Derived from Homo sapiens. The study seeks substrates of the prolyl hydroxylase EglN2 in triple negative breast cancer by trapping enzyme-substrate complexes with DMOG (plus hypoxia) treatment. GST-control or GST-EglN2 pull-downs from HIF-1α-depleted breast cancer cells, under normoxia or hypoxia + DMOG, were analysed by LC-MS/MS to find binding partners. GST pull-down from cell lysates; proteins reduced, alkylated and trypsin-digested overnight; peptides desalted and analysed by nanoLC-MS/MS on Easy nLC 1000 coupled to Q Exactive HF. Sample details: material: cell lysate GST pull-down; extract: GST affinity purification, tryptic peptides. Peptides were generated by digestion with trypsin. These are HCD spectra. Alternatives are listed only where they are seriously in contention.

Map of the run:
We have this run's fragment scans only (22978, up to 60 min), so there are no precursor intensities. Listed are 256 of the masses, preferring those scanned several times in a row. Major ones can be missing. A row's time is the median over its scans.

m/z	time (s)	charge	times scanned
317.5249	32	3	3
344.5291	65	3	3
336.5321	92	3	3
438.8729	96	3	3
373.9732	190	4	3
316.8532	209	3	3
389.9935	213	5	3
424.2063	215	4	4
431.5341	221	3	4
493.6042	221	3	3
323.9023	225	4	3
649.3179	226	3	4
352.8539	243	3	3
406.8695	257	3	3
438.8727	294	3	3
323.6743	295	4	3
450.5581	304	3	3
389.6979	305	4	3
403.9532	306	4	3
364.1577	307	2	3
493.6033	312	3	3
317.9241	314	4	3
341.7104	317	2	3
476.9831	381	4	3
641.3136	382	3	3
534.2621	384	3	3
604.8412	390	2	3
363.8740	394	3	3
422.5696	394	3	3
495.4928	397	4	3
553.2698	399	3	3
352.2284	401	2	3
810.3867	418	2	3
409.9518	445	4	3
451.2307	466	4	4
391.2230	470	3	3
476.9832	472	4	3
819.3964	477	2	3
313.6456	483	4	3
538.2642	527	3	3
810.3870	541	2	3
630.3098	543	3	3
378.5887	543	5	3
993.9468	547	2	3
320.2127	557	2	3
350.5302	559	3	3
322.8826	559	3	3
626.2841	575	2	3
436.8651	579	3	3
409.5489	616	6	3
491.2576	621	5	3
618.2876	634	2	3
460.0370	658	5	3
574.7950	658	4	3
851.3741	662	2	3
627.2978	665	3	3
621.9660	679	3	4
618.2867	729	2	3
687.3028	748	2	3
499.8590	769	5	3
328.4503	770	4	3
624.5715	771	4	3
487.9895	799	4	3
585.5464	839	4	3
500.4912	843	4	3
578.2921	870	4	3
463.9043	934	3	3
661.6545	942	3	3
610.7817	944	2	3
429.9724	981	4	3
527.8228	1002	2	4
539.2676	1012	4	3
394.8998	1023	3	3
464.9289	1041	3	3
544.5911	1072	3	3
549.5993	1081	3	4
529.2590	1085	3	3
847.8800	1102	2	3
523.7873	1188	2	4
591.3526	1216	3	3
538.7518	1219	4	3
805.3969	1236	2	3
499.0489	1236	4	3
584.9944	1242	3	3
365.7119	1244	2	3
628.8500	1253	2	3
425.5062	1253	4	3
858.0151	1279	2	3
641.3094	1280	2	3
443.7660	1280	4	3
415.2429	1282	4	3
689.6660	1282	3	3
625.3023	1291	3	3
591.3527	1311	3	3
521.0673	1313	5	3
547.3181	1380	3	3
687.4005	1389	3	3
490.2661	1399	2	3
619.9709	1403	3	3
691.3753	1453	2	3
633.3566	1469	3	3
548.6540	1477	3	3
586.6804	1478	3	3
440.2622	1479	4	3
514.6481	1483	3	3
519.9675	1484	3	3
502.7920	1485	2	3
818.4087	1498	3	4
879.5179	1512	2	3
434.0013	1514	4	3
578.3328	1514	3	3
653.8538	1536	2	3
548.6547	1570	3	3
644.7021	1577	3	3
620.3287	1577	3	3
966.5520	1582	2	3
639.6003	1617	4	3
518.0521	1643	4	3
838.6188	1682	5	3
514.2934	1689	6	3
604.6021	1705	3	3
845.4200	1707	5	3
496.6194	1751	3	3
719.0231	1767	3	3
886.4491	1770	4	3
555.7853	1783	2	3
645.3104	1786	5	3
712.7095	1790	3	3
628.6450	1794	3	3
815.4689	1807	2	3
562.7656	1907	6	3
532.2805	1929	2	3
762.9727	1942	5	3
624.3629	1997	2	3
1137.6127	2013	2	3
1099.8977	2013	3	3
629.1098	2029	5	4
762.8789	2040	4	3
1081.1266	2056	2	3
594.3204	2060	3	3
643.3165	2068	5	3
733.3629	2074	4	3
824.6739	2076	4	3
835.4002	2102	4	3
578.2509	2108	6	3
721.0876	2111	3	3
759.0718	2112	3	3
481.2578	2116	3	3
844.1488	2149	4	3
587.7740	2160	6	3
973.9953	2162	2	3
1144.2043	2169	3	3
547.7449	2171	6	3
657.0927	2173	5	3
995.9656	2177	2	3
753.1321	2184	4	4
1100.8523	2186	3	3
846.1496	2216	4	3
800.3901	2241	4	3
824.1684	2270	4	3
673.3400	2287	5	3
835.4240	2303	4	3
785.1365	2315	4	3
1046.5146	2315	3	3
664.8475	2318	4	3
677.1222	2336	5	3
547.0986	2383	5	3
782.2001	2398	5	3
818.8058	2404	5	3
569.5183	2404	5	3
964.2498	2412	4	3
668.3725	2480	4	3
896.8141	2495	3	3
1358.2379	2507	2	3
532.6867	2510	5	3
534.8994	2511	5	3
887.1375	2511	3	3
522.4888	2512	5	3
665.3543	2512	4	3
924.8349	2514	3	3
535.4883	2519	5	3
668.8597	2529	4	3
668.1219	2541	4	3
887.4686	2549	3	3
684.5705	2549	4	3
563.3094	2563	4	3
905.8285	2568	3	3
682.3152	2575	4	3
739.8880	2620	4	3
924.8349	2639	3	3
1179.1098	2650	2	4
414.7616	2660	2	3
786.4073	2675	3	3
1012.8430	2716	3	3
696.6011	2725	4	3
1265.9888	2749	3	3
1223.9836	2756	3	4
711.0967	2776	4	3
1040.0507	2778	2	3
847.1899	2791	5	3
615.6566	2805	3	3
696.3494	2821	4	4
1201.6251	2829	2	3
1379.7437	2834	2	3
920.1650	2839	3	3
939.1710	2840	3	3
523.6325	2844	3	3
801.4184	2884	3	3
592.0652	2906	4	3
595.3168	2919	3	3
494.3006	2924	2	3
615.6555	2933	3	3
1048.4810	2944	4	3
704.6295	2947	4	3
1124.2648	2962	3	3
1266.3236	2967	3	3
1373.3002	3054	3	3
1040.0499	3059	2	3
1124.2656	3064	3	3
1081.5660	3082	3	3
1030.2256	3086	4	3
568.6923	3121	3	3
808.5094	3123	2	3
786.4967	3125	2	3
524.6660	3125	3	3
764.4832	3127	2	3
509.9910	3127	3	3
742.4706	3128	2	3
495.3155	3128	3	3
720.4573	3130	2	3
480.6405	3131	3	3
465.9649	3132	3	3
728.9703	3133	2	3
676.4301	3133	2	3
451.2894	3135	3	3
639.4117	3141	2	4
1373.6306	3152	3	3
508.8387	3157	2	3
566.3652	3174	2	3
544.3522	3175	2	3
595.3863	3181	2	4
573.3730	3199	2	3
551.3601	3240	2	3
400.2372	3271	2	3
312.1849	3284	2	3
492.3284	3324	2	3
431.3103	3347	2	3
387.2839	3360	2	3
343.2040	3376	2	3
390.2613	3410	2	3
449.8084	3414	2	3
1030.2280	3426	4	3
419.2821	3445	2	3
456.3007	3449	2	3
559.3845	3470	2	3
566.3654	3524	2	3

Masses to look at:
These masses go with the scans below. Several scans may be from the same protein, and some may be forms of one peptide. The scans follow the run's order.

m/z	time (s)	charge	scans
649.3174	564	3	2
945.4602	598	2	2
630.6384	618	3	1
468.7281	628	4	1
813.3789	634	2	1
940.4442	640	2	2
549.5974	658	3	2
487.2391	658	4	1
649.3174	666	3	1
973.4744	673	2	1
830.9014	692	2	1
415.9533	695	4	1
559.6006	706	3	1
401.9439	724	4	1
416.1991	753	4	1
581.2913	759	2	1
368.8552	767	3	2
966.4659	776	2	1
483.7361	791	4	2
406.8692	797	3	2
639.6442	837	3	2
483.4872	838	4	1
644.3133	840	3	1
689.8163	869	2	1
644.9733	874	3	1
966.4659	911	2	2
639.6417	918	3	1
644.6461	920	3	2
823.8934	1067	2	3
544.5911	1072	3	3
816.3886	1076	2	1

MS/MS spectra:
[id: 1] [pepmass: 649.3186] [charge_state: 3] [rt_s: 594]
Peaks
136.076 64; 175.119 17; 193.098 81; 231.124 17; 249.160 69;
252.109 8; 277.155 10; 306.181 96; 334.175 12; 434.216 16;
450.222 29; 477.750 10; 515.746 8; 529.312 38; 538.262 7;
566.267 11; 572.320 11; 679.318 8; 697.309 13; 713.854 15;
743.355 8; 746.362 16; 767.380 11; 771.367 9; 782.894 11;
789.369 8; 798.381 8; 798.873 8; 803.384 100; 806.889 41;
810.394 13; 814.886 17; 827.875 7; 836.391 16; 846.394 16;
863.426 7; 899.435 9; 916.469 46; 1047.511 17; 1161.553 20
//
ID: [+57.0215]-YIADKHNMLGGC[+57.0215]PKER - 0.85
Peak identities: 175.119 y1 | 529.312 y4 | 746.362 y6 | 803.384 y7 | 916.469 y8 | 1047.511 y9 | 1161.553 y10 | 713.854 y12 2+ | 771.367 y13 2+ | 806.889 y14 2+ | 538.262 y14 3+ | 863.426 y15 2+ | 334.175 b2 | 899.435 b7 | 450.222 b7 2+ | 515.746 b8 2+ | 798.381 y14-NH3 2+ | 767.380 b6-H2O | 193.098 a1 | 306.181 a2 | 252.109 int. HN | 136.076 Y immonium

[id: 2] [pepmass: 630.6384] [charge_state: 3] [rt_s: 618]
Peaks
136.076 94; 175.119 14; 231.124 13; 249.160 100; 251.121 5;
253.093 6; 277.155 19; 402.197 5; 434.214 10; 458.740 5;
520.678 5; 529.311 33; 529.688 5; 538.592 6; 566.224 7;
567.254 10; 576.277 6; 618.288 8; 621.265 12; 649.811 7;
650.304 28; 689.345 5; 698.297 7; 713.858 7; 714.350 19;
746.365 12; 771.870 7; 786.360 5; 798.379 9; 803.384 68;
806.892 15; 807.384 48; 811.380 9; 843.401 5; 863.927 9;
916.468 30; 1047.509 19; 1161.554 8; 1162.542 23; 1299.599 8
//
Compared with scan 1, this peptide measures about 56.04 Da lighter. Recurring here: scan 1's y1, y4, y6, y7, y8 and y9. Shifted by that mass: scan 1's b7 to 843.401.
ID: YIADKHN[+0.9840]MLGGC[+57.0215]PKER - 0.98
Peak identities: 175.119 y1 | 529.311 y4 | 689.345 y5 | 746.365 y6 | 803.384 y7 | 402.197 y7 2+ | 916.468 y8 | 458.740 y8 2+ | 1047.509 y9 | 1162.542 y10 | 1299.599 y11 | 650.304 y11 2+ | 714.350 y12 2+ | 771.870 y13 2+ | 807.384 y14 2+ | 538.592 y14 3+ | 863.927 y15 2+ | 277.155 b2 | 843.401 b7 | 786.360 y7-NH3 | 798.379 y14-H2O 2+ | 249.160 a2 | 253.093 int. HN[+0.9840] | 136.076 Y immonium

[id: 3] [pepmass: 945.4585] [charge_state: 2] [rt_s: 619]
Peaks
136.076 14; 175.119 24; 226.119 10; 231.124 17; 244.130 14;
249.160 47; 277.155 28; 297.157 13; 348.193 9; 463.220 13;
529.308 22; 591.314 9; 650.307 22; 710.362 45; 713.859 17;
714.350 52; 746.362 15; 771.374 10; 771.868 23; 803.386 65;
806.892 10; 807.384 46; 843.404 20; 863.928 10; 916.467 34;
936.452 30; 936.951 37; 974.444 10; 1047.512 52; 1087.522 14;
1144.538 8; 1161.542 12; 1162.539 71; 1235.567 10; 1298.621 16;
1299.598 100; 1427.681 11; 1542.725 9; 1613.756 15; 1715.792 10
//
Same neutral mass as scan 2, in a different charge state and at about the same time. Shared peaks include scan 2's y9, y10, y11, y11 2+, y12 2+, y13 2+, y14 2+ and y15 2+.
ID: YIADKHN[+0.9840]MLGGC[+57.0215]PKER - 0.99
Peak identities: 175.119 y1 | 529.308 y4 | 746.362 y6 | 803.386 y7 | 916.467 y8 | 1047.512 y9 | 1162.539 y10 | 1299.598 y11 | 650.307 y11 2+ | 1427.681 y12 | 714.350 y12 2+ | 1542.725 y13 | 771.868 y13 2+ | 1613.756 y14 | 807.384 y14 2+ | 863.928 y15 2+ | 277.155 b2 | 348.193 b3 | 463.220 b4 | 591.314 b5 | 843.404 b7 | 974.444 b8 | 1087.522 b9 | 1144.538 b10 | 1715.792 b15 | 710.362 b6-H2O | 249.160 a2 | 936.452 parent-H2O 2+ | 936.951 parent-NH3 2+ | 244.130 int. DK | 136.076 Y immonium

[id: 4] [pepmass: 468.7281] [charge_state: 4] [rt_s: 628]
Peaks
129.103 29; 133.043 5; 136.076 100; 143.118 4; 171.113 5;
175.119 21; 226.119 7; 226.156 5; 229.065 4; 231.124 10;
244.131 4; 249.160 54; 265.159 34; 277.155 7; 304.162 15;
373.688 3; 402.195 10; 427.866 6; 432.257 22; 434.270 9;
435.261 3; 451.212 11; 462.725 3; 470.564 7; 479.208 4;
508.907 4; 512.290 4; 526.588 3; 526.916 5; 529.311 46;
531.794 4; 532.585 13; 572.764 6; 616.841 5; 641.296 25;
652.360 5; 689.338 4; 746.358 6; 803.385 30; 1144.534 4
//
Compared with scan 1, the neutral mass is about 74.05 Da lighter. Shared peaks include scan 1's y1, y4, y6 and y7.
ID: YIADKHN[-17.0265]MLGGC[+57.0215]PKER - 0.70
Peak identities: 175.119 y1 | 304.162 y2 | 432.257 y3 | 529.311 y4 | 265.159 y4 2+ | 689.338 y5 | 746.358 y6 | 373.688 y6 2+ | 803.385 y7 | 402.195 y7 2+ | 1144.534 y10 | 572.764 y10 2+ | 641.296 y11 2+ | 427.866 y11 3+ | 470.564 y12 3+ | 508.907 y13 3+ | 532.585 y14 3+ | 277.155 b2 | 512.290 y4-NH3 | 249.160 a2 | 143.118 int. LG-CO | 171.113 int. LG | 226.156 int. PK | 229.065 int. N[-17.0265]M | 244.131 int. DK | 479.208 int. HN[-17.0265]ML | 133.043 C(cam) immonium | 136.076 Y immonium

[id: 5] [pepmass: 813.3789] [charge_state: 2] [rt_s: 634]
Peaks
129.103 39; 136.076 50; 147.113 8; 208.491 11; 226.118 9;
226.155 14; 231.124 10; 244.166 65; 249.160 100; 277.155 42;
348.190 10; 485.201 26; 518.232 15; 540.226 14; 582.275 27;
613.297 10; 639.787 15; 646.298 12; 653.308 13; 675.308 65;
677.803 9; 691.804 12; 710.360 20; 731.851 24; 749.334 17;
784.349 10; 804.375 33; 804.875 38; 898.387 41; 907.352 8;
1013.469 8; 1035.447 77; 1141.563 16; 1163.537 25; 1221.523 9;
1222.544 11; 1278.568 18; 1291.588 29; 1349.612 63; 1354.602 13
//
ID: no peptide assigned

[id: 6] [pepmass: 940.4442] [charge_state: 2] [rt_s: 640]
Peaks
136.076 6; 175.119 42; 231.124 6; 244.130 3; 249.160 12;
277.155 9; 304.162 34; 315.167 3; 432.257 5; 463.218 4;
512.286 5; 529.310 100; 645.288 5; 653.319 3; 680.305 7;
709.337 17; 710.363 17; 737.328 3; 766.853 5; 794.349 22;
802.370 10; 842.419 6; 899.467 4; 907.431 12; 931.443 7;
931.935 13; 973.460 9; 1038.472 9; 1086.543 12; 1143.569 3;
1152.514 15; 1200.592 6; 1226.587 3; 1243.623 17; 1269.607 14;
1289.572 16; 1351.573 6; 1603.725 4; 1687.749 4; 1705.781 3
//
Compared with scan 1, this peptide measures about 66.06 Da lighter. Recurring here: that scan's y1 and y4. Moved by the same mass: scan 1's y6 to 680.305 (y5 here), y7 to 737.328 (y6 here).
ID: YIADKHNMLGGC[+47.9847]PKER - 0.90
Peak identities: 175.119 y1 | 304.162 y2 | 432.257 y3 | 529.310 y4 | 680.305 y5 | 737.328 y6 | 794.349 y7 | 907.431 y8 | 1038.472 y9 | 1152.514 y10 | 1289.572 y11 | 645.288 y11 2+ | 709.337 y12 2+ | 766.853 y13 2+ | 1603.725 y14 | 802.370 y14 2+ | 277.155 b2 | 463.218 b4 | 842.419 b7 | 973.460 b8 | 1086.543 b9 | 1143.569 b10 | 1200.592 b11 | 1351.573 b12 | 1705.781 b15 | 512.286 y4-NH3 | 710.363 b6-H2O | 1687.749 b15-H2O | 249.160 a2 | 931.443 parent-H2O 2+ | 931.935 parent-NH3 2+ | 244.130 int. DK | 315.167 int. ADK | 136.076 Y immonium

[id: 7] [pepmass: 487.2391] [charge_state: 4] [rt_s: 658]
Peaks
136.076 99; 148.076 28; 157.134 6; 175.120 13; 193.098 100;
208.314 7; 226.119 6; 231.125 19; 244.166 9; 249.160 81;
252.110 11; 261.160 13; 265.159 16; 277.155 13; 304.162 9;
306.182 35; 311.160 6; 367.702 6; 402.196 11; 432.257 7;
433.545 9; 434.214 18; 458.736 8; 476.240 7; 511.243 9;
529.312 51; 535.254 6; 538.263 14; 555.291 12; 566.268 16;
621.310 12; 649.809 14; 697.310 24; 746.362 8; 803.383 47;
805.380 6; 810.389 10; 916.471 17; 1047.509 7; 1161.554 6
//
ID: YIADK[+57.0215]HNMLGGC[+57.0215]PKER - 0.40; YIAD[+57.0215]KHNMLGGC[+57.0215]PKER - 0.20; [+57.0215]-YIADKHNMLGGC[+57.0215]PKER - 0.05
Peak identities for the leading candidate: 175.120 y1 | 304.162 y2 | 432.257 y3 | 529.312 y4 | 265.159 y4 2+ | 746.362 y6 | 803.383 y7 | 402.196 y7 2+ | 916.471 y8 | 458.736 y8 2+ | 1047.509 y9 | 1161.554 y10 | 649.809 y11 2+ | 433.545 y11 3+ | 277.155 b2 | 249.160 a2 | 252.110 int. HN | 136.076 Y immonium

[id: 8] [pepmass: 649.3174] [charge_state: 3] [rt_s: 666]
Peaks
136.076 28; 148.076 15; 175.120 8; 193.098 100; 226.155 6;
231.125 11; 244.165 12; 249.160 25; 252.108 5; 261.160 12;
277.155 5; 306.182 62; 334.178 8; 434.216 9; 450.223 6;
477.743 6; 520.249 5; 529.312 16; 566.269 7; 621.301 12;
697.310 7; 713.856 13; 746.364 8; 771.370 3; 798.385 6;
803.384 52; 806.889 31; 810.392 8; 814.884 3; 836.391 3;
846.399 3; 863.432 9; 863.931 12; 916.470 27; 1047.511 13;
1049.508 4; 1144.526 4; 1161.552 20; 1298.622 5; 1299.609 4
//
Same precursor as scan 1. Shared peaks include scan 1's y7, y8, y9, y10, y12 2+, y13 2+, y14 2+ and y15 2+.
ID: [+57.0215]-YIADKHNMLGGC[+57.0215]PKER - 0.85
Peak identities: 175.120 y1 | 529.312 y4 | 746.364 y6 | 803.384 y7 | 916.470 y8 | 1047.511 y9 | 1161.552 y10 | 1298.622 y11 | 713.856 y12 2+ | 771.370 y13 2+ | 806.889 y14 2+ | 863.432 y15 2+ | 334.178 b2 | 450.223 b7 2+ | 1144.526 y10-NH3 | 193.098 a1 | 306.182 a2 | 226.155 int. PK | 252.108 int. HN | 136.076 Y immonium | 863.931 y15 2+ iso1

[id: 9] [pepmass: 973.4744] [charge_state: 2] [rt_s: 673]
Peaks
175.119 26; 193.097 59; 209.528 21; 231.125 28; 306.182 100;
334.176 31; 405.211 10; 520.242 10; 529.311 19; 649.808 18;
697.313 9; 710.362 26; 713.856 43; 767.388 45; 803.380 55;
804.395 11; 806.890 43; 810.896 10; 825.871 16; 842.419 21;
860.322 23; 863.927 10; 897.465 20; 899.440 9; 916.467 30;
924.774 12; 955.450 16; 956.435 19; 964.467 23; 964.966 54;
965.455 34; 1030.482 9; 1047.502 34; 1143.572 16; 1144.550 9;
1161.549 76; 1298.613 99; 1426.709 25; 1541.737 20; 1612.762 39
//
The same neutral mass as scan 1, at another charge. The peaks in common include that scan's y1, y4, y7, y8, y9, y10, y12 2+ and y14 2+.
ID: [+57.0215]-YIADKHNMLGGC[+57.0215]PKER - 0.55
Peak identities: 175.119 y1 | 529.311 y4 | 803.380 y7 | 916.467 y8 | 1047.502 y9 | 1161.549 y10 | 1298.613 y11 | 649.808 y11 2+ | 1426.709 y12 | 713.856 y12 2+ | 1541.737 y13 | 1612.762 y14 | 806.890 y14 2+ | 334.176 b2 | 405.211 b3 | 520.242 b4 | 899.440 b7 | 1030.482 b8 | 1143.572 b9 | 767.388 b6-H2O | 193.097 a1 | 306.182 a2 | 964.467 parent-H2O 2+ | 964.966 parent-NH3 2+

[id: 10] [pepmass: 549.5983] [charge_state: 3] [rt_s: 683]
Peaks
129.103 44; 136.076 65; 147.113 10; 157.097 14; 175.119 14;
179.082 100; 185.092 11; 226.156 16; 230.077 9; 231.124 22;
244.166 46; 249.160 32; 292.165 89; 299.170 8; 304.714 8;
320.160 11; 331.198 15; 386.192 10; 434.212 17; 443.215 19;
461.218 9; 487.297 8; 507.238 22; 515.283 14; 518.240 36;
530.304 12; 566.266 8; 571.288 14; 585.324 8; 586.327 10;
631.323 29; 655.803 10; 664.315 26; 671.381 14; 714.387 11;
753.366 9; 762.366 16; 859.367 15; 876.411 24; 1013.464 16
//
ID: [+43.0058]-YIADKHNMLGGC[+57.0215]PK - 0.85
Peak identities: 147.113 y1 | 244.166 y2 | 461.218 y4 | 518.240 y5 | 631.323 y6 | 762.366 y7 | 876.411 y8 | 1013.464 y9 | 507.238 y9 2+ | 571.288 y10 2+ | 664.315 y12 2+ | 320.160 b2 | 386.192 b6 2+ | 443.215 b7 2+ | 129.103 y1-H2O | 226.156 y2-H2O | 655.803 y12-NH3 2+ | 753.366 b6-H2O | 434.212 b7-H2O 2+ | 179.082 a1 | 292.165 a2 | 136.076 Y immonium

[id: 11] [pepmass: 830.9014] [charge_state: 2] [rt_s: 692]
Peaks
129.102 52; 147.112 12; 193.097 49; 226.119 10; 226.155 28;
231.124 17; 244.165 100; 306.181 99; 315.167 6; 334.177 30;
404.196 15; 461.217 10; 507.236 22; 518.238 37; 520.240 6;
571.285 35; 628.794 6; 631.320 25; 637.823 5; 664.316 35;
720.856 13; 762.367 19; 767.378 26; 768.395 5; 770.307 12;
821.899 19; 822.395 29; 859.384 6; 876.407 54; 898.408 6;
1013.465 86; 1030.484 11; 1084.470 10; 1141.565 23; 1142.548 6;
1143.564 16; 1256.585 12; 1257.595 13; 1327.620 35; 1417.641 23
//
Compared with scan 10, the neutral mass is about 14.02 Da heavier. Recurring here: that scan's y5, y6, y7, y8, y9, y9 2+, y10 2+ and y12 2+. Shifted by that mass: that scan's b2 to 334.177.
ID: [+57.0215]-YIADKHNMLGGC[+57.0215]PK - 0.85
Peak identities: 147.112 y1 | 244.165 y2 | 404.196 y3 | 461.217 y4 | 518.238 y5 | 631.320 y6 | 762.367 y7 | 876.407 y8 | 1013.465 y9 | 507.236 y9 2+ | 1141.565 y10 | 571.285 y10 2+ | 1256.585 y11 | 628.794 y11 2+ | 1327.620 y12 | 664.316 y12 2+ | 720.856 y13 2+ | 334.177 b2 | 520.240 b4 | 1030.484 b8 | 1143.564 b9 | 1257.595 b11 | 1417.641 b12 | 129.102 y1-H2O | 226.155 y2-H2O | 859.384 y8-NH3 | 767.378 b6-H2O | 193.097 a1 | 306.181 a2 | 821.899 parent-H2O 2+ | 822.395 parent-NH3 2+ | 315.167 int. ADK

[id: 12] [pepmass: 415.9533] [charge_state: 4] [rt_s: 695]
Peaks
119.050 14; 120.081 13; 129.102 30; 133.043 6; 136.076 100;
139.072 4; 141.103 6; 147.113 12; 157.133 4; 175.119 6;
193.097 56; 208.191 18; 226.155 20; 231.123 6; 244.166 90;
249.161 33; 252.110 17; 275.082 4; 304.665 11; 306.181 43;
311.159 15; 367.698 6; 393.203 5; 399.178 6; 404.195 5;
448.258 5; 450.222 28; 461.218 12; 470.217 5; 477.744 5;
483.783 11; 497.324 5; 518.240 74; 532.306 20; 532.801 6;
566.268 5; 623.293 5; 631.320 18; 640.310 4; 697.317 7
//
The same neutral mass as scan 11, at another charge and at about the same time. The peaks in common include that scan's y1, y2, y3, y4, y5 and y6.
ID: [+57.0215]-YIADKHNMLGGC[+57.0215]PK - 0.60; YIADK[+57.0215]HNMLGGC[+57.0215]PK - 0.05; YIADKH[+57.0215]NMLGGC[+57.0215]PK - 0.05
Peak identities for the leading candidate: 147.113 y1 | 244.166 y2 | 404.195 y3 | 461.218 y4 | 518.240 y5 | 631.320 y6 | 393.203 b6 2+ | 450.222 b7 2+ | 129.102 y1-H2O | 226.155 y2-H2O | 193.097 a1 | 306.181 a2 | 252.110 int. HN | 275.082 int. GGC[+57.0215] | 133.043 C(cam) immonium | 136.076 Y immonium

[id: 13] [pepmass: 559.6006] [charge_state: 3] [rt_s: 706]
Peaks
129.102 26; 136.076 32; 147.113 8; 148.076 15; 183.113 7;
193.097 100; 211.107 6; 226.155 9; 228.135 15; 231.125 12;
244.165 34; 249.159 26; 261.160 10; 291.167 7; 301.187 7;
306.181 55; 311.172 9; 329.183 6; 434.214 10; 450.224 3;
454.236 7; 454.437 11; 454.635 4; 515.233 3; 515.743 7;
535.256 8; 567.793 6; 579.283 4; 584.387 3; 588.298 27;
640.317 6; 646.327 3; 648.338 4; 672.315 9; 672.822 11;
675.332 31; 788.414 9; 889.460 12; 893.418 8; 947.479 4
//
ID: [+57.0215]-YIADKHNM[+15.9949]LGGC[+57.0215]PK - 0.40
Peak identities: 147.113 y1 | 244.165 y2 | 515.233 y9 2+ | 579.283 y10 2+ | 672.315 y12 2+ | 648.338 b5 | 450.224 b7 2+ | 129.102 y1-H2O | 226.155 y2-H2O | 640.317 y12-CH4SO 2+ | 193.097 a1 | 306.181 a2 | 228.135 int. LGG | 136.076 Y immonium | 672.822 y12 2+ iso1

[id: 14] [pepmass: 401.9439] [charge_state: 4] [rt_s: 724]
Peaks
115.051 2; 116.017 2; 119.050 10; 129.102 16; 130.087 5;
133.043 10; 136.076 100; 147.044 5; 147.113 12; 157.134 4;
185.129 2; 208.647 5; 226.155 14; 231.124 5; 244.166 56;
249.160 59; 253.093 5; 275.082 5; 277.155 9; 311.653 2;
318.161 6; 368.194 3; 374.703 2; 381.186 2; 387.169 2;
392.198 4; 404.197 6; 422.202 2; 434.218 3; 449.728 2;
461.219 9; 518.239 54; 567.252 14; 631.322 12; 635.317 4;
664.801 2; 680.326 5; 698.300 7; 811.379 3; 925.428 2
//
Compared with scan 11, this peptide measures about 56.04 Da lighter. The peaks in common include scan 11's y1, y2, y3, y4, y5 and y6.
ID: YIADKHN[+0.9840]MLGGC[+57.0215]PK - 0.90
Peak identities: 147.113 y1 | 244.166 y2 | 404.197 y3 | 461.219 y4 | 518.239 y5 | 631.322 y6 | 664.801 y12 2+ | 277.155 b2 | 422.202 b7 2+ | 129.102 y1-H2O | 130.087 y1-NH3 | 226.155 y2-H2O | 387.169 y3-NH3 | 249.160 a2 | 115.051 int. GG | 157.134 int. IA-CO | 185.129 int. IA | 253.093 int. HN[+0.9840] | 275.082 int. GGC[+57.0215] | 381.186 int. DKH | 133.043 C(cam) immonium | 136.076 Y immonium

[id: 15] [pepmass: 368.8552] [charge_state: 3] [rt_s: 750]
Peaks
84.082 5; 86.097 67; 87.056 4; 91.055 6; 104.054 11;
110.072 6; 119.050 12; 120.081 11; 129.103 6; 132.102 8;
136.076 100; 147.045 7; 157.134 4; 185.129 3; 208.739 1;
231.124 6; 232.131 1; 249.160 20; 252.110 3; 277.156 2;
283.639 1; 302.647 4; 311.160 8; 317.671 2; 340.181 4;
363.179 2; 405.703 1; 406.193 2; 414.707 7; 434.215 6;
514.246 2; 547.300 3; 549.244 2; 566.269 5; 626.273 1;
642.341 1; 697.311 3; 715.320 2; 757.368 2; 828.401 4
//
Against scan 6, the neutral mass is about 775.33 Da lighter. Recurring here: that scan's b2. Shifted by that mass, divided by the ion's charge: scan 6's y8 to 132.102 (y1 here), y11 to 514.246 (y4 here), y14 to 828.401 (y7 here), y14 2+ to 414.707 (y7 2+ here).
ID: YIADKHNML - 0.85
Peak identities: 132.102 y1 | 514.246 y4 | 642.341 y5 | 757.368 y6 | 828.401 y7 | 414.707 y7 2+ | 277.156 b2 | 405.703 y7-H2O 2+ | 406.193 y7-NH3 2+ | 249.160 a2 | 363.179 parent-NH3 3+ | 157.134 int. IA-CO | 185.129 int. IA | 252.110 int. HN | 84.082 K-NH3 immonium | 86.097 L/I immonium | 87.056 N immonium | 104.054 M immonium | 110.072 H immonium | 136.076 Y immonium

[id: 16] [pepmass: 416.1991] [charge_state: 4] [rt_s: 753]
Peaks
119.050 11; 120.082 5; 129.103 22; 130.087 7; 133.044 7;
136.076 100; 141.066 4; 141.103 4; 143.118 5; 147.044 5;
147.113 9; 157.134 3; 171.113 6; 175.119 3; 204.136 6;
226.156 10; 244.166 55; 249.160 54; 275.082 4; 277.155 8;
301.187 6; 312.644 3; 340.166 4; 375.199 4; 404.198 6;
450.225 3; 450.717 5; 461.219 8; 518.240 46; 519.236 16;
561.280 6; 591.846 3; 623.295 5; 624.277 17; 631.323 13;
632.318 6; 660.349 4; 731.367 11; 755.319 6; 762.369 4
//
Compared with scan 11, this peptide measures about 0.98 Da heavier. Recurring here: that scan's y1, y2, y3, y4, y5, y6 and y7.
ID: YIADK[+58.0055]HNMLGGC[+57.0215]PK - 0.70
Peak identities: 147.113 y1 | 244.166 y2 | 404.198 y3 | 461.219 y4 | 518.240 y5 | 631.323 y6 | 762.369 y7 | 277.155 b2 | 450.717 b7 2+ | 129.103 y1-H2O | 130.087 y1-NH3 | 226.156 y2-H2O | 249.160 a2 | 143.118 int. LG-CO | 171.113 int. LG | 275.082 int. GGC[+57.0215] | 133.044 C(cam) immonium | 136.076 Y immonium

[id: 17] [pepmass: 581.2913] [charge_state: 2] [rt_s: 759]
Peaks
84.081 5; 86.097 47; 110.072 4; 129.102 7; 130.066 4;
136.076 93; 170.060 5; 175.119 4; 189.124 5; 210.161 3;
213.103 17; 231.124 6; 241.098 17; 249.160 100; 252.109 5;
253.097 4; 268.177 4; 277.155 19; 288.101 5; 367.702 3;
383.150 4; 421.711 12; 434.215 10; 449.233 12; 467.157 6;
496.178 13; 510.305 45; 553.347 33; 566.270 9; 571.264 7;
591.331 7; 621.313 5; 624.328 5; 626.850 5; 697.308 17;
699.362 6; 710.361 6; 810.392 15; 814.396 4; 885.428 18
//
Against scan 15, the neutral mass is about 57.02 Da heavier. The peaks in common include scan 15's b2. Moved by the same mass: that scan's y1 to 189.124 (y2 here), y4 to 571.264 (y5 here), y5 to 699.362 (y6 here), y6 to 814.396 (y7 here), y7 to 885.428 (y8 here).
ID: YIADKHNMLG - 0.99
Peak identities: 189.124 y2 | 434.215 y4 | 571.264 y5 | 699.362 y6 | 814.396 y7 | 885.428 y8 | 277.155 b2 | 421.711 b7 2+ | 710.361 b6-H2O | 249.160 a2 | 252.109 int. HN | 383.150 int. HNM | 84.081 K-NH3 immonium | 86.097 L/I immonium | 110.072 H immonium | 136.076 Y immonium

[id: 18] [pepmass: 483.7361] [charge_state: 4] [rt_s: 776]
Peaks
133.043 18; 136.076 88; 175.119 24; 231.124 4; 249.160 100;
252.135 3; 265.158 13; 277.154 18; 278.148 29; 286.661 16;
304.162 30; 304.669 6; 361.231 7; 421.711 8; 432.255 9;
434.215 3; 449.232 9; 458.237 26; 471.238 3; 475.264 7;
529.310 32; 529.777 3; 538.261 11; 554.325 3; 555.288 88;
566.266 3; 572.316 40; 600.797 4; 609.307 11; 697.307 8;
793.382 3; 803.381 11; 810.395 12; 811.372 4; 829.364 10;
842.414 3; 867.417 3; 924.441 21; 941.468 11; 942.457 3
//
ID: YIADKHNMLGGC[+57.0215]PK[+43.0058]ER - 0.40
Peak identities: 175.119 y1 | 304.162 y2 | 475.264 y3 | 572.316 y4 | 286.661 y4 2+ | 277.154 b2 | 842.414 b7 | 421.711 b7 2+ | 600.797 b11 2+ | 458.237 y3-NH3 | 555.288 y4-NH3 | 278.148 y4-NH3 2+ | 829.364 y7-NH3 | 941.468 y8-H2O | 942.457 y8-NH3 | 471.238 y8-H2O 2+ | 249.160 a2 | 133.043 C(cam) immonium | 136.076 Y immonium

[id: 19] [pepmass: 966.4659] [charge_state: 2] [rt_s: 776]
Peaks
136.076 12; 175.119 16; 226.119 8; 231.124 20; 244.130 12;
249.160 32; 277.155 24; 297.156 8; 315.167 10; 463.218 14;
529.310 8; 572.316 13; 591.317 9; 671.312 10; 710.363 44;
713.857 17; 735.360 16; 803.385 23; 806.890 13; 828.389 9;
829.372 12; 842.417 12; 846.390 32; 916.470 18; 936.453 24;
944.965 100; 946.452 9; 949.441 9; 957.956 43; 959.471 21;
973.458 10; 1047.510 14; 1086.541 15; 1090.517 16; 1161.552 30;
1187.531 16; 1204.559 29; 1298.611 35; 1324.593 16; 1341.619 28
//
Against scan 3, the neutral mass is about 42.01 Da heavier. Shared peaks include scan 3's b2, b4, b5 and y1. Shifted by that mass, divided by the ion's charge: scan 3's y10 to 1204.559, y11 to 1341.619, y11 2+ to 671.312, y12 2+ to 735.360, y14 2+ to 828.389.
ID: YIADKHNMLGGC[+57.0215]PK[+43.0058]ER - 0.80
Peak identities: 175.119 y1 | 572.316 y4 | 846.390 y7 | 959.471 y8 | 1090.517 y9 | 1204.559 y10 | 1341.619 y11 | 671.312 y11 2+ | 735.360 y12 2+ | 828.389 y14 2+ | 277.155 b2 | 463.218 b4 | 591.317 b5 | 842.417 b7 | 973.458 b8 | 1086.541 b9 | 829.372 y7-NH3 | 1187.531 y10-NH3 | 1324.593 y11-NH3 | 710.363 b6-H2O | 249.160 a2 | 957.956 parent-NH3 2+ | 244.130 int. DK | 315.167 int. ADK | 136.076 Y immonium

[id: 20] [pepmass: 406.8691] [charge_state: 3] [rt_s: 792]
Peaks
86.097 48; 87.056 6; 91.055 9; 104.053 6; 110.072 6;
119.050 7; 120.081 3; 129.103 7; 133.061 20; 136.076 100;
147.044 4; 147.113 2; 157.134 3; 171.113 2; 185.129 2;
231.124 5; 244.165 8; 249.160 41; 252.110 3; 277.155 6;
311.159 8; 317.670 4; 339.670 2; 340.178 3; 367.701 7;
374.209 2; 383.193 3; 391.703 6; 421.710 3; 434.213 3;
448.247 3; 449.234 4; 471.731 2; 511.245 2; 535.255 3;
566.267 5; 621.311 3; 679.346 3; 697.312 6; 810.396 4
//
ID: unknown

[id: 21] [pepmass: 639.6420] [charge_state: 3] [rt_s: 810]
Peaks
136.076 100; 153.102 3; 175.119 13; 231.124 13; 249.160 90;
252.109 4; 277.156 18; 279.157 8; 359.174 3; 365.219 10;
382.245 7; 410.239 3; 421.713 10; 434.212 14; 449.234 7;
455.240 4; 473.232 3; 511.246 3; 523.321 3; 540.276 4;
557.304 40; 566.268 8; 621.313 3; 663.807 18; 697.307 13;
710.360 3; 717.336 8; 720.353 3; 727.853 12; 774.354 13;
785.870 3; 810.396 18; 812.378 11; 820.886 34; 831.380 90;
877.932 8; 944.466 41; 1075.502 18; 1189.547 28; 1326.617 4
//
Compared with scan 8, the neutral mass is about 29.03 Da lighter. Recurring here: that scan's y1. Moved by the same mass: that scan's y6 to 717.336 (y5 here), y7 to 774.354 (y6 here).
ID: YIADKHNMLGGC[+57.0215]PK[+27.9949]ER - 0.90
Peak identities: 175.119 y1 | 557.304 y4 | 279.157 y4 2+ | 717.336 y5 | 359.174 y5 2+ | 774.354 y6 | 831.380 y7 | 944.466 y8 | 1075.502 y9 | 1189.547 y10 | 1326.617 y11 | 663.807 y11 2+ | 727.853 y12 2+ | 820.886 y14 2+ | 277.156 b2 | 421.713 b7 2+ | 540.276 y4-NH3 | 812.378 y14-NH3 2+ | 710.360 b6-H2O | 249.160 a2 | 252.109 int. HN | 511.246 int. KHNM | 136.076 Y immonium

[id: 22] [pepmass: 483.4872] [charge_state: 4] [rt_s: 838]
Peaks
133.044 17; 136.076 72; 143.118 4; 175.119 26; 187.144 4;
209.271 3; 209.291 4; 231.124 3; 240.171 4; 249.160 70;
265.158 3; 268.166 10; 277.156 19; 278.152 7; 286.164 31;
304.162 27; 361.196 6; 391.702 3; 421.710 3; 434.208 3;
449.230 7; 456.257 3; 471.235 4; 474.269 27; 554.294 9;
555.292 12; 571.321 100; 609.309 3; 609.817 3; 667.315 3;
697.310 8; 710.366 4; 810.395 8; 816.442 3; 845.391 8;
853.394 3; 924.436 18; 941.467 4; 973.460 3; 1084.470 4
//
Against scan 21, this peptide measures about 14.02 Da heavier. Recurring here: scan 21's b2, b7 2+ and y1. Shifted by that mass, divided by the ion's charge: that scan's y4 to 571.321, y4 2+ to 286.164, y7 to 845.391.
ID: YIADKHNMLGGC[+57.0215]PK[+42.0106]ER - 0.90
Peak identities: 175.119 y1 | 304.162 y2 | 474.269 y3 | 571.321 y4 | 286.164 y4 2+ | 845.391 y7 | 277.156 b2 | 421.710 b7 2+ | 973.460 b8 | 456.257 y3-H2O | 554.294 y4-NH3 | 941.467 y8-NH3 | 471.235 y8-NH3 2+ | 710.366 b6-H2O | 249.160 a2 | 240.171 int. PK[+42.0106]-CO | 268.166 int. PK[+42.0106] | 133.044 C(cam) immonium | 136.076 Y immonium | 143.118 K(ac) immonium

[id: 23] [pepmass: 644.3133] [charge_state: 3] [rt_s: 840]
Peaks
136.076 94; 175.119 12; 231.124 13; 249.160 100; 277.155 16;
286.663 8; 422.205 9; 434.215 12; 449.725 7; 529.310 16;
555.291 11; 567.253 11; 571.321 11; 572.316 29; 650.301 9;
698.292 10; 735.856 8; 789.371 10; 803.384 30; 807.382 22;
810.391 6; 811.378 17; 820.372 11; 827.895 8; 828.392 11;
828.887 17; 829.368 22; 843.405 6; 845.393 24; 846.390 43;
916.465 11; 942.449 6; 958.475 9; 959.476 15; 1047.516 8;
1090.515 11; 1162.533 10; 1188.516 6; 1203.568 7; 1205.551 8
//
ID: YIADKHNMLGGC[+57.0215]PK[+42.0106]ER - 0.15; YIADK[+42.0106]HNMLGGC[+57.0215]PKER - 0.10
Peak identities for the leading candidate: 175.119 y1 | 571.321 y4 | 845.393 y7 | 958.475 y8 | 1203.568 y10 | 827.895 y14 2+ | 277.155 b2 | 249.160 a2 | 136.076 Y immonium | 828.392 y14 2+ iso1 | 828.887 y14 2+ iso2

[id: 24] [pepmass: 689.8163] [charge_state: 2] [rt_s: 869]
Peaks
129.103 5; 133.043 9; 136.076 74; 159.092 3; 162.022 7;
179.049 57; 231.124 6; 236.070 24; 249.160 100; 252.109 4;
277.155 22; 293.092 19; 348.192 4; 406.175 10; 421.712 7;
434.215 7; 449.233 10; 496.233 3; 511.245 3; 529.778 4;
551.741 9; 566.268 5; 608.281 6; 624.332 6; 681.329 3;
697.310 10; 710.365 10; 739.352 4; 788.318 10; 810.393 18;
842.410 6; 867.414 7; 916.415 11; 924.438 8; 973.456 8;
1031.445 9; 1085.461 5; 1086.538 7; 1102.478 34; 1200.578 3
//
Relative to scan 17, this peptide measures about 217.05 Da heavier. Shared peaks include scan 17's b2 and b7 2+. Moved by the same mass: scan 17's y2 to 406.175 (y4 here), y5 to 788.318 (y7 here), y6 to 916.415 (y8 here), y7 to 1031.445 (y9 here), y8 to 1102.478 (y10 here).
ID: YIADKHNMLGGC[+57.0215] - 0.99
Peak identities: 179.049 y1 | 236.070 y2 | 293.092 y3 | 406.175 y4 | 788.318 y7 | 916.415 y8 | 1031.445 y9 | 1102.478 y10 | 551.741 y10 2+ | 608.281 y11 2+ | 277.155 b2 | 348.192 b3 | 842.410 b7 | 421.712 b7 2+ | 973.456 b8 | 1086.538 b9 | 1200.578 b11 | 1085.461 y10-NH3 | 710.365 b6-H2O | 249.160 a2 | 252.109 int. HN | 496.233 int. HNML | 511.245 int. KHNM | 133.043 C(cam) immonium | 136.076 Y immonium

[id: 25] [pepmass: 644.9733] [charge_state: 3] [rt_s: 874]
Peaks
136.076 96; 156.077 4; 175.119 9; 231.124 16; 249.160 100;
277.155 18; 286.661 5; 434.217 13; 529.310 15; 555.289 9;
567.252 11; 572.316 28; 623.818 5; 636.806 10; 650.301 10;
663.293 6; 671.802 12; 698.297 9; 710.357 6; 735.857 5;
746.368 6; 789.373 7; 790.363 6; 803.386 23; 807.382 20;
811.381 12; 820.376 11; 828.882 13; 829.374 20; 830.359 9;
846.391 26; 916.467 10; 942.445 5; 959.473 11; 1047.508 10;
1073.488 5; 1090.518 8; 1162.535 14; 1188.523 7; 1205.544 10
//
ID: unassigned

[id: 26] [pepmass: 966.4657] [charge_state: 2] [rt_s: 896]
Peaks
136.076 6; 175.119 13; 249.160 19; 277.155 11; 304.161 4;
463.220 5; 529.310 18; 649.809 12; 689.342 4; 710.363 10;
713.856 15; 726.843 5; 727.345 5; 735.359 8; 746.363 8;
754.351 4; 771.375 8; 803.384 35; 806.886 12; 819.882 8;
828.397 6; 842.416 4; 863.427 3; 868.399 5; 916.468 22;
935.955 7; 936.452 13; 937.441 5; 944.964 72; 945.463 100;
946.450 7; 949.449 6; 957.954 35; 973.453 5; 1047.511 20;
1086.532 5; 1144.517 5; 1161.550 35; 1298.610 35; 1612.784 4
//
Compared with scan 8, the neutral mass is about 14.01 Da lighter. Shared peaks include that scan's y1, y4, y6, y7, y8, y9, y10 and y11.
ID: YIADK[+43.0058]HNMLGGC[+57.0215]PKER - 0.75; [+43.0058]-YIADKHNMLGGC[+57.0215]PKER - 0.15
Peak identities for the leading candidate: 175.119 y1 | 304.161 y2 | 529.310 y4 | 689.342 y5 | 746.363 y6 | 803.384 y7 | 916.468 y8 | 1047.511 y9 | 1161.550 y10 | 1298.610 y11 | 649.809 y11 2+ | 735.359 y12 2+ | 828.397 y14 2+ | 277.155 b2 | 463.220 b4 | 771.375 b6 | 1144.517 y10-NH3 | 726.843 y12-NH3 2+ | 819.882 y14-NH3 2+ | 754.351 b6-NH3 | 868.399 b7-NH3 | 249.160 a2 | 957.954 parent-NH3 2+ | 136.076 Y immonium | 727.345 y12-NH3 2+ iso1

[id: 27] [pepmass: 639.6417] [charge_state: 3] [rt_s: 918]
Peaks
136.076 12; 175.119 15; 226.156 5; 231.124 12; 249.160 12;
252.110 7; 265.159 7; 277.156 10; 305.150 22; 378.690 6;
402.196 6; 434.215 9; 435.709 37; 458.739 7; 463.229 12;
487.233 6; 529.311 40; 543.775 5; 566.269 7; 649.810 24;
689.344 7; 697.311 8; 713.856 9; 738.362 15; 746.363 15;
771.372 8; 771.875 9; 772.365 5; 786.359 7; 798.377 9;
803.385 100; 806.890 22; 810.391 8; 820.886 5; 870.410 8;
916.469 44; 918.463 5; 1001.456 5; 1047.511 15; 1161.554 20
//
Relative to scan 8, the neutral mass is about 29.03 Da lighter. The peaks in common include scan 8's y6, y7, y8, y9, y10, y12 2+, y13 2+ and y14 2+. Moved by the same mass, divided by the ion's charge: that scan's b2 to 305.150, b7 2+ to 435.709.
ID: [+27.9949]-YIADKHNMLGGC[+57.0215]PKER - 0.85
Peak identities: 175.119 y1 | 529.311 y4 | 265.159 y4 2+ | 689.344 y5 | 746.363 y6 | 803.385 y7 | 402.196 y7 2+ | 916.469 y8 | 458.739 y8 2+ | 1047.511 y9 | 1161.554 y10 | 649.810 y11 2+ | 713.856 y12 2+ | 771.372 y13 2+ | 806.890 y14 2+ | 305.150 b2 | 378.690 b6 2+ | 870.410 b7 | 435.709 b7 2+ | 1001.456 b8 | 786.359 y7-NH3 | 738.362 b6-H2O | 798.377 b14-H2O 2+ | 277.156 a2 | 226.156 int. PK | 252.110 int. HN | 136.076 Y immonium | 771.875 y13 2+ iso1

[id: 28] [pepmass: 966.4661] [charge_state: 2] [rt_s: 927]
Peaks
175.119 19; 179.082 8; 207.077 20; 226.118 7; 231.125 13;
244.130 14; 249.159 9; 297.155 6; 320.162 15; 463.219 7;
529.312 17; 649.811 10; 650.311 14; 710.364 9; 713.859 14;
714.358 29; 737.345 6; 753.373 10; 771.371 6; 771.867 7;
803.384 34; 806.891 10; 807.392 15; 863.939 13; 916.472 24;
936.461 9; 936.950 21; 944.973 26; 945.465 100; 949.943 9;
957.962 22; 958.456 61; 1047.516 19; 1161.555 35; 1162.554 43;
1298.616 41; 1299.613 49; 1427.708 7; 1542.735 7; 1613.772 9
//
Against scan 8, the neutral mass is about 14.01 Da lighter. Recurring here: scan 8's y4, y7, y8, y9, y10, y11, y12 2+ and y14 2+. Shifted by that mass: scan 8's b2 to 320.162.
ID: [+43.0058]-YIADKHNMLGGC[+57.0215]PKER - 0.85
Peak identities: 175.119 y1 | 529.312 y4 | 803.384 y7 | 916.472 y8 | 1047.516 y9 | 1161.555 y10 | 1298.616 y11 | 649.811 y11 2+ | 713.859 y12 2+ | 806.891 y14 2+ | 207.077 b1 | 320.162 b2 | 753.373 b6-H2O | 179.082 a1 | 957.962 parent-NH3 2+ | 650.311 y11 2+ iso1 | 807.392 y14 2+ iso1 | 1162.554 y10 iso1 | 1299.613 y11 iso1

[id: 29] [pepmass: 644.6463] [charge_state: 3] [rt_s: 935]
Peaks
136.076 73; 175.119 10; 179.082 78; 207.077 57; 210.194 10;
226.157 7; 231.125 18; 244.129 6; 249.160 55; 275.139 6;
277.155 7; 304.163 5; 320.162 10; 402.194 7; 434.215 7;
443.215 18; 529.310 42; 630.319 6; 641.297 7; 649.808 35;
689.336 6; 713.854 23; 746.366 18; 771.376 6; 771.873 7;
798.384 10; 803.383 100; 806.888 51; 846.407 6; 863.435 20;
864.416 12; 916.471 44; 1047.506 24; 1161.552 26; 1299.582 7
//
The same neutral mass as scan 28, in a different charge state and at about the same time. Shared peaks include scan 28's y4, y7, y8, y9, y10, y11 2+, y12 2+ and y14 2+.
ID: [+43.0058]-YIADKHNMLGGC[+57.0215]PKER - 0.90
Peak identities: 175.119 y1 | 304.163 y2 | 529.310 y4 | 689.336 y5 | 746.366 y6 | 803.383 y7 | 402.194 y7 2+ | 916.471 y8 | 1047.506 y9 | 1161.552 y10 | 649.808 y11 2+ | 713.854 y12 2+ | 806.888 y14 2+ | 863.435 y15 2+ | 207.077 b1 | 320.162 b2 | 771.376 b6 | 443.215 b7 2+ | 641.297 y11-NH3 2+ | 798.384 y14-NH3 2+ | 434.215 b7-H2O 2+ | 179.082 a1 | 226.157 int. PK | 244.129 int. DK | 136.076 Y immonium

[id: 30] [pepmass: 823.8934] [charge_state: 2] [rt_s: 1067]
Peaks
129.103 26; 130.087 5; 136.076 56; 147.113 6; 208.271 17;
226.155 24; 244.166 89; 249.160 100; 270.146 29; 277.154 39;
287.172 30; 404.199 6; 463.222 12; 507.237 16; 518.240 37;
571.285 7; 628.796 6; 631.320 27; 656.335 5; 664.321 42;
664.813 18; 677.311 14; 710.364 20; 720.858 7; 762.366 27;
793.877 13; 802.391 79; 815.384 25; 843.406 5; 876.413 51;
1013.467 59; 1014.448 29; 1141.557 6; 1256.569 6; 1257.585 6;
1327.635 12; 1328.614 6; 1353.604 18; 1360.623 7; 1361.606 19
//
ID: no reliable match

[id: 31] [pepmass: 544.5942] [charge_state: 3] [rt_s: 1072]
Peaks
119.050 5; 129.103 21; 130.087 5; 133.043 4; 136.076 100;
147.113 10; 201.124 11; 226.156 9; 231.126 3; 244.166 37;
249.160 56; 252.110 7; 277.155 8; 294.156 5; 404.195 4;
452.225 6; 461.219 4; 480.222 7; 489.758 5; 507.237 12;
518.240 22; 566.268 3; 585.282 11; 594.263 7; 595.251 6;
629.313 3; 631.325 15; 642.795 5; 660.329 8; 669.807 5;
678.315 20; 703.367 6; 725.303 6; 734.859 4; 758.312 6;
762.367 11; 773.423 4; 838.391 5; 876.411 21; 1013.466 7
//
Against scan 11, this peptide measures about 29.03 Da lighter. Recurring here: that scan's y3, y4, y5, y6, y7, y8, y9 and y9 2+.
ID: YIADK[+27.9949]HNMLGGC[+57.0215]PK - 0.90
Peak identities: 147.113 y1 | 244.166 y2 | 404.195 y3 | 461.219 y4 | 518.240 y5 | 631.325 y6 | 762.367 y7 | 876.411 y8 | 1013.466 y9 | 507.237 y9 2+ | 585.282 y10 2+ | 642.795 y11 2+ | 678.315 y12 2+ | 734.859 y13 2+ | 277.155 b2 | 129.103 y1-H2O | 130.087 y1-NH3 | 226.156 y2-H2O | 669.807 y12-NH3 2+ | 249.160 a2 | 252.110 int. HN | 294.156 int. K[+27.9949]H | 480.222 int. ADK[+27.9949]H | 133.043 C(cam) immonium | 136.076 Y immonium

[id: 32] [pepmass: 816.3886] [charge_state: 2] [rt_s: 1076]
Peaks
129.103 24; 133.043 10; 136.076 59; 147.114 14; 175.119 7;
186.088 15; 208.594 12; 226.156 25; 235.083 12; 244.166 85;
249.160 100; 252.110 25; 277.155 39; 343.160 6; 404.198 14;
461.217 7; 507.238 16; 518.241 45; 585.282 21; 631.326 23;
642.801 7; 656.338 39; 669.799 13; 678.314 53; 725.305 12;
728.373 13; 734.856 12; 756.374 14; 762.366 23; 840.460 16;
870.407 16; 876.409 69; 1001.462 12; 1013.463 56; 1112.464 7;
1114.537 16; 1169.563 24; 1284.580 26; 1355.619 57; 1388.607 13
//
Same neutral mass as scan 31, at another charge and at about the same time. Shared peaks include that scan's y7, y8, y9, y9 2+, y10 2+, y11 2+, y12 2+ and y13 2+.
ID: YIADK[+27.9949]HNMLGGC[+57.0215]PK - 0.90
Peak identities: 147.114 y1 | 244.166 y2 | 404.198 y3 | 461.217 y4 | 518.241 y5 | 631.326 y6 | 762.366 y7 | 876.409 y8 | 1013.463 y9 | 507.238 y9 2+ | 1169.563 y10 | 585.282 y10 2+ | 1284.580 y11 | 642.801 y11 2+ | 1355.619 y12 | 678.314 y12 2+ | 734.856 y13 2+ | 277.155 b2 | 756.374 b6 | 870.407 b7 | 1001.462 b8 | 1114.537 b9 | 1388.607 b12 | 129.103 y1-H2O | 226.156 y2-H2O | 669.799 y12-NH3 2+ | 249.160 a2 | 728.373 a6 | 252.110 int. HN | 343.160 int. ADK[+27.9949] | 133.043 C(cam) immonium | 136.076 Y immonium

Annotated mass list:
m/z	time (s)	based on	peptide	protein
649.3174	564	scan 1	[+57.0215]-YIADKHNMLGGC[+57.0215]PKER	Glutathione S-transferase class-mu 26 kDa isozyme (P08515)
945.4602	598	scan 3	YIADKHN[+0.9840]MLGGC[+57.0215]PKER	Glutathione S-transferase class-mu 26 kDa isozyme (P08515)
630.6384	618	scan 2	YIADKHN[+0.9840]MLGGC[+57.0215]PKER	Glutathione S-transferase class-mu 26 kDa isozyme (P08515)
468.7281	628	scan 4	YIADKHN[-17.0265]MLGGC[+57.0215]PKER (uncertain)	Glutathione S-transferase class-mu 26 kDa isozyme (P08515), if the peptide is right
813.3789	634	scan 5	unassigned	-
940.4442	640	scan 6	YIADKHNMLGGC[+47.9847]PKER	Glutathione S-transferase class-mu 26 kDa isozyme (P08515)
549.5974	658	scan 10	[+43.0058]-YIADKHNMLGGC[+57.0215]PK	Glutathione S-transferase class-mu 26 kDa isozyme (P08515)
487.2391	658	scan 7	YIADK[+57.0215]HNMLGGC[+57.0215]PKER (only a guess)	Glutathione S-transferase class-mu 26 kDa isozyme (P08515), if the peptide is right
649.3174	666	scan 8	[+57.0215]-YIADKHNMLGGC[+57.0215]PKER	Glutathione S-transferase class-mu 26 kDa isozyme (P08515)
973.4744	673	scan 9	[+57.0215]-YIADKHNMLGGC[+57.0215]PKER (uncertain)	Glutathione S-transferase class-mu 26 kDa isozyme (P08515), if the peptide is right
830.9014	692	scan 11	[+57.0215]-YIADKHNMLGGC[+57.0215]PK	Glutathione S-transferase class-mu 26 kDa isozyme (P08515)
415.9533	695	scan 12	[+57.0215]-YIADKHNMLGGC[+57.0215]PK (uncertain)	Glutathione S-transferase class-mu 26 kDa isozyme (P08515), if the peptide is right
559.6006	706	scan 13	[+57.0215]-YIADKHNM[+15.9949]LGGC[+57.0215]PK (only a guess)	Glutathione S-transferase class-mu 26 kDa isozyme (P08515), if the peptide is right
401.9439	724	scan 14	YIADKHN[+0.9840]MLGGC[+57.0215]PK	Glutathione S-transferase class-mu 26 kDa isozyme (P08515)
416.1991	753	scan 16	YIADK[+58.0055]HNMLGGC[+57.0215]PK (uncertain)	Glutathione S-transferase class-mu 26 kDa isozyme (P08515), if the peptide is right
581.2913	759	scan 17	YIADKHNMLG	Glutathione S-transferase class-mu 26 kDa isozyme (P08515)
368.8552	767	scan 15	YIADKHNML	Glutathione S-transferase class-mu 26 kDa isozyme (P08515)
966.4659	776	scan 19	YIADKHNMLGGC[+57.0215]PK[+43.0058]ER (uncertain)	Glutathione S-transferase class-mu 26 kDa isozyme (P08515), if the peptide is right
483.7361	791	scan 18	YIADKHNMLGGC[+57.0215]PK[+43.0058]ER (only a guess)	Glutathione S-transferase class-mu 26 kDa isozyme (P08515), if the peptide is right
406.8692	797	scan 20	unassigned	-
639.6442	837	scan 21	YIADKHNMLGGC[+57.0215]PK[+27.9949]ER	Glutathione S-transferase class-mu 26 kDa isozyme (P08515)
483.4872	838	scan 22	YIADKHNMLGGC[+57.0215]PK[+42.0106]ER	Glutathione S-transferase class-mu 26 kDa isozyme (P08515)
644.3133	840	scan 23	YIADKHNMLGGC[+57.0215]PK[+42.0106]ER (only a guess)	Glutathione S-transferase class-mu 26 kDa isozyme (P08515), if the peptide is right
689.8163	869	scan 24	YIADKHNMLGGC[+57.0215]	Glutathione S-transferase class-mu 26 kDa isozyme (P08515)
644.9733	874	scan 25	unassigned	-
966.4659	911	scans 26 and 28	[+43.0058]-YIADKHNMLGGC[+57.0215]PKER	Glutathione S-transferase class-mu 26 kDa isozyme (P08515)
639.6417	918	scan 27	[+27.9949]-YIADKHNMLGGC[+57.0215]PKER	Glutathione S-transferase class-mu 26 kDa isozyme (P08515)
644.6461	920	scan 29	[+43.0058]-YIADKHNMLGGC[+57.0215]PKER	Glutathione S-transferase class-mu 26 kDa isozyme (P08515)
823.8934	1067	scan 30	unassigned	-
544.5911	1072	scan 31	YIADK[+27.9949]HNMLGGC[+57.0215]PK	Glutathione S-transferase class-mu 26 kDa isozyme (P08515)
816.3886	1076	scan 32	YIADK[+27.9949]HNMLGGC[+57.0215]PK	Glutathione S-transferase class-mu 26 kDa isozyme (P08515)

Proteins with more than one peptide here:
- Scans 1, 2, 3, 6, 8, 10, 11, 14, 15, 17, 21, 22, 24, 26, 27, 28, 29, 31 and 32: 5 peptides of Glutathione S-transferase class-mu 26 kDa isozyme (P08515, Schistosoma japonicum). These scans cover residues 74-89 of its 218 residues. Scans 4, 7, 9, 12, 13, 16, 18, 19 and 23 may belong here too.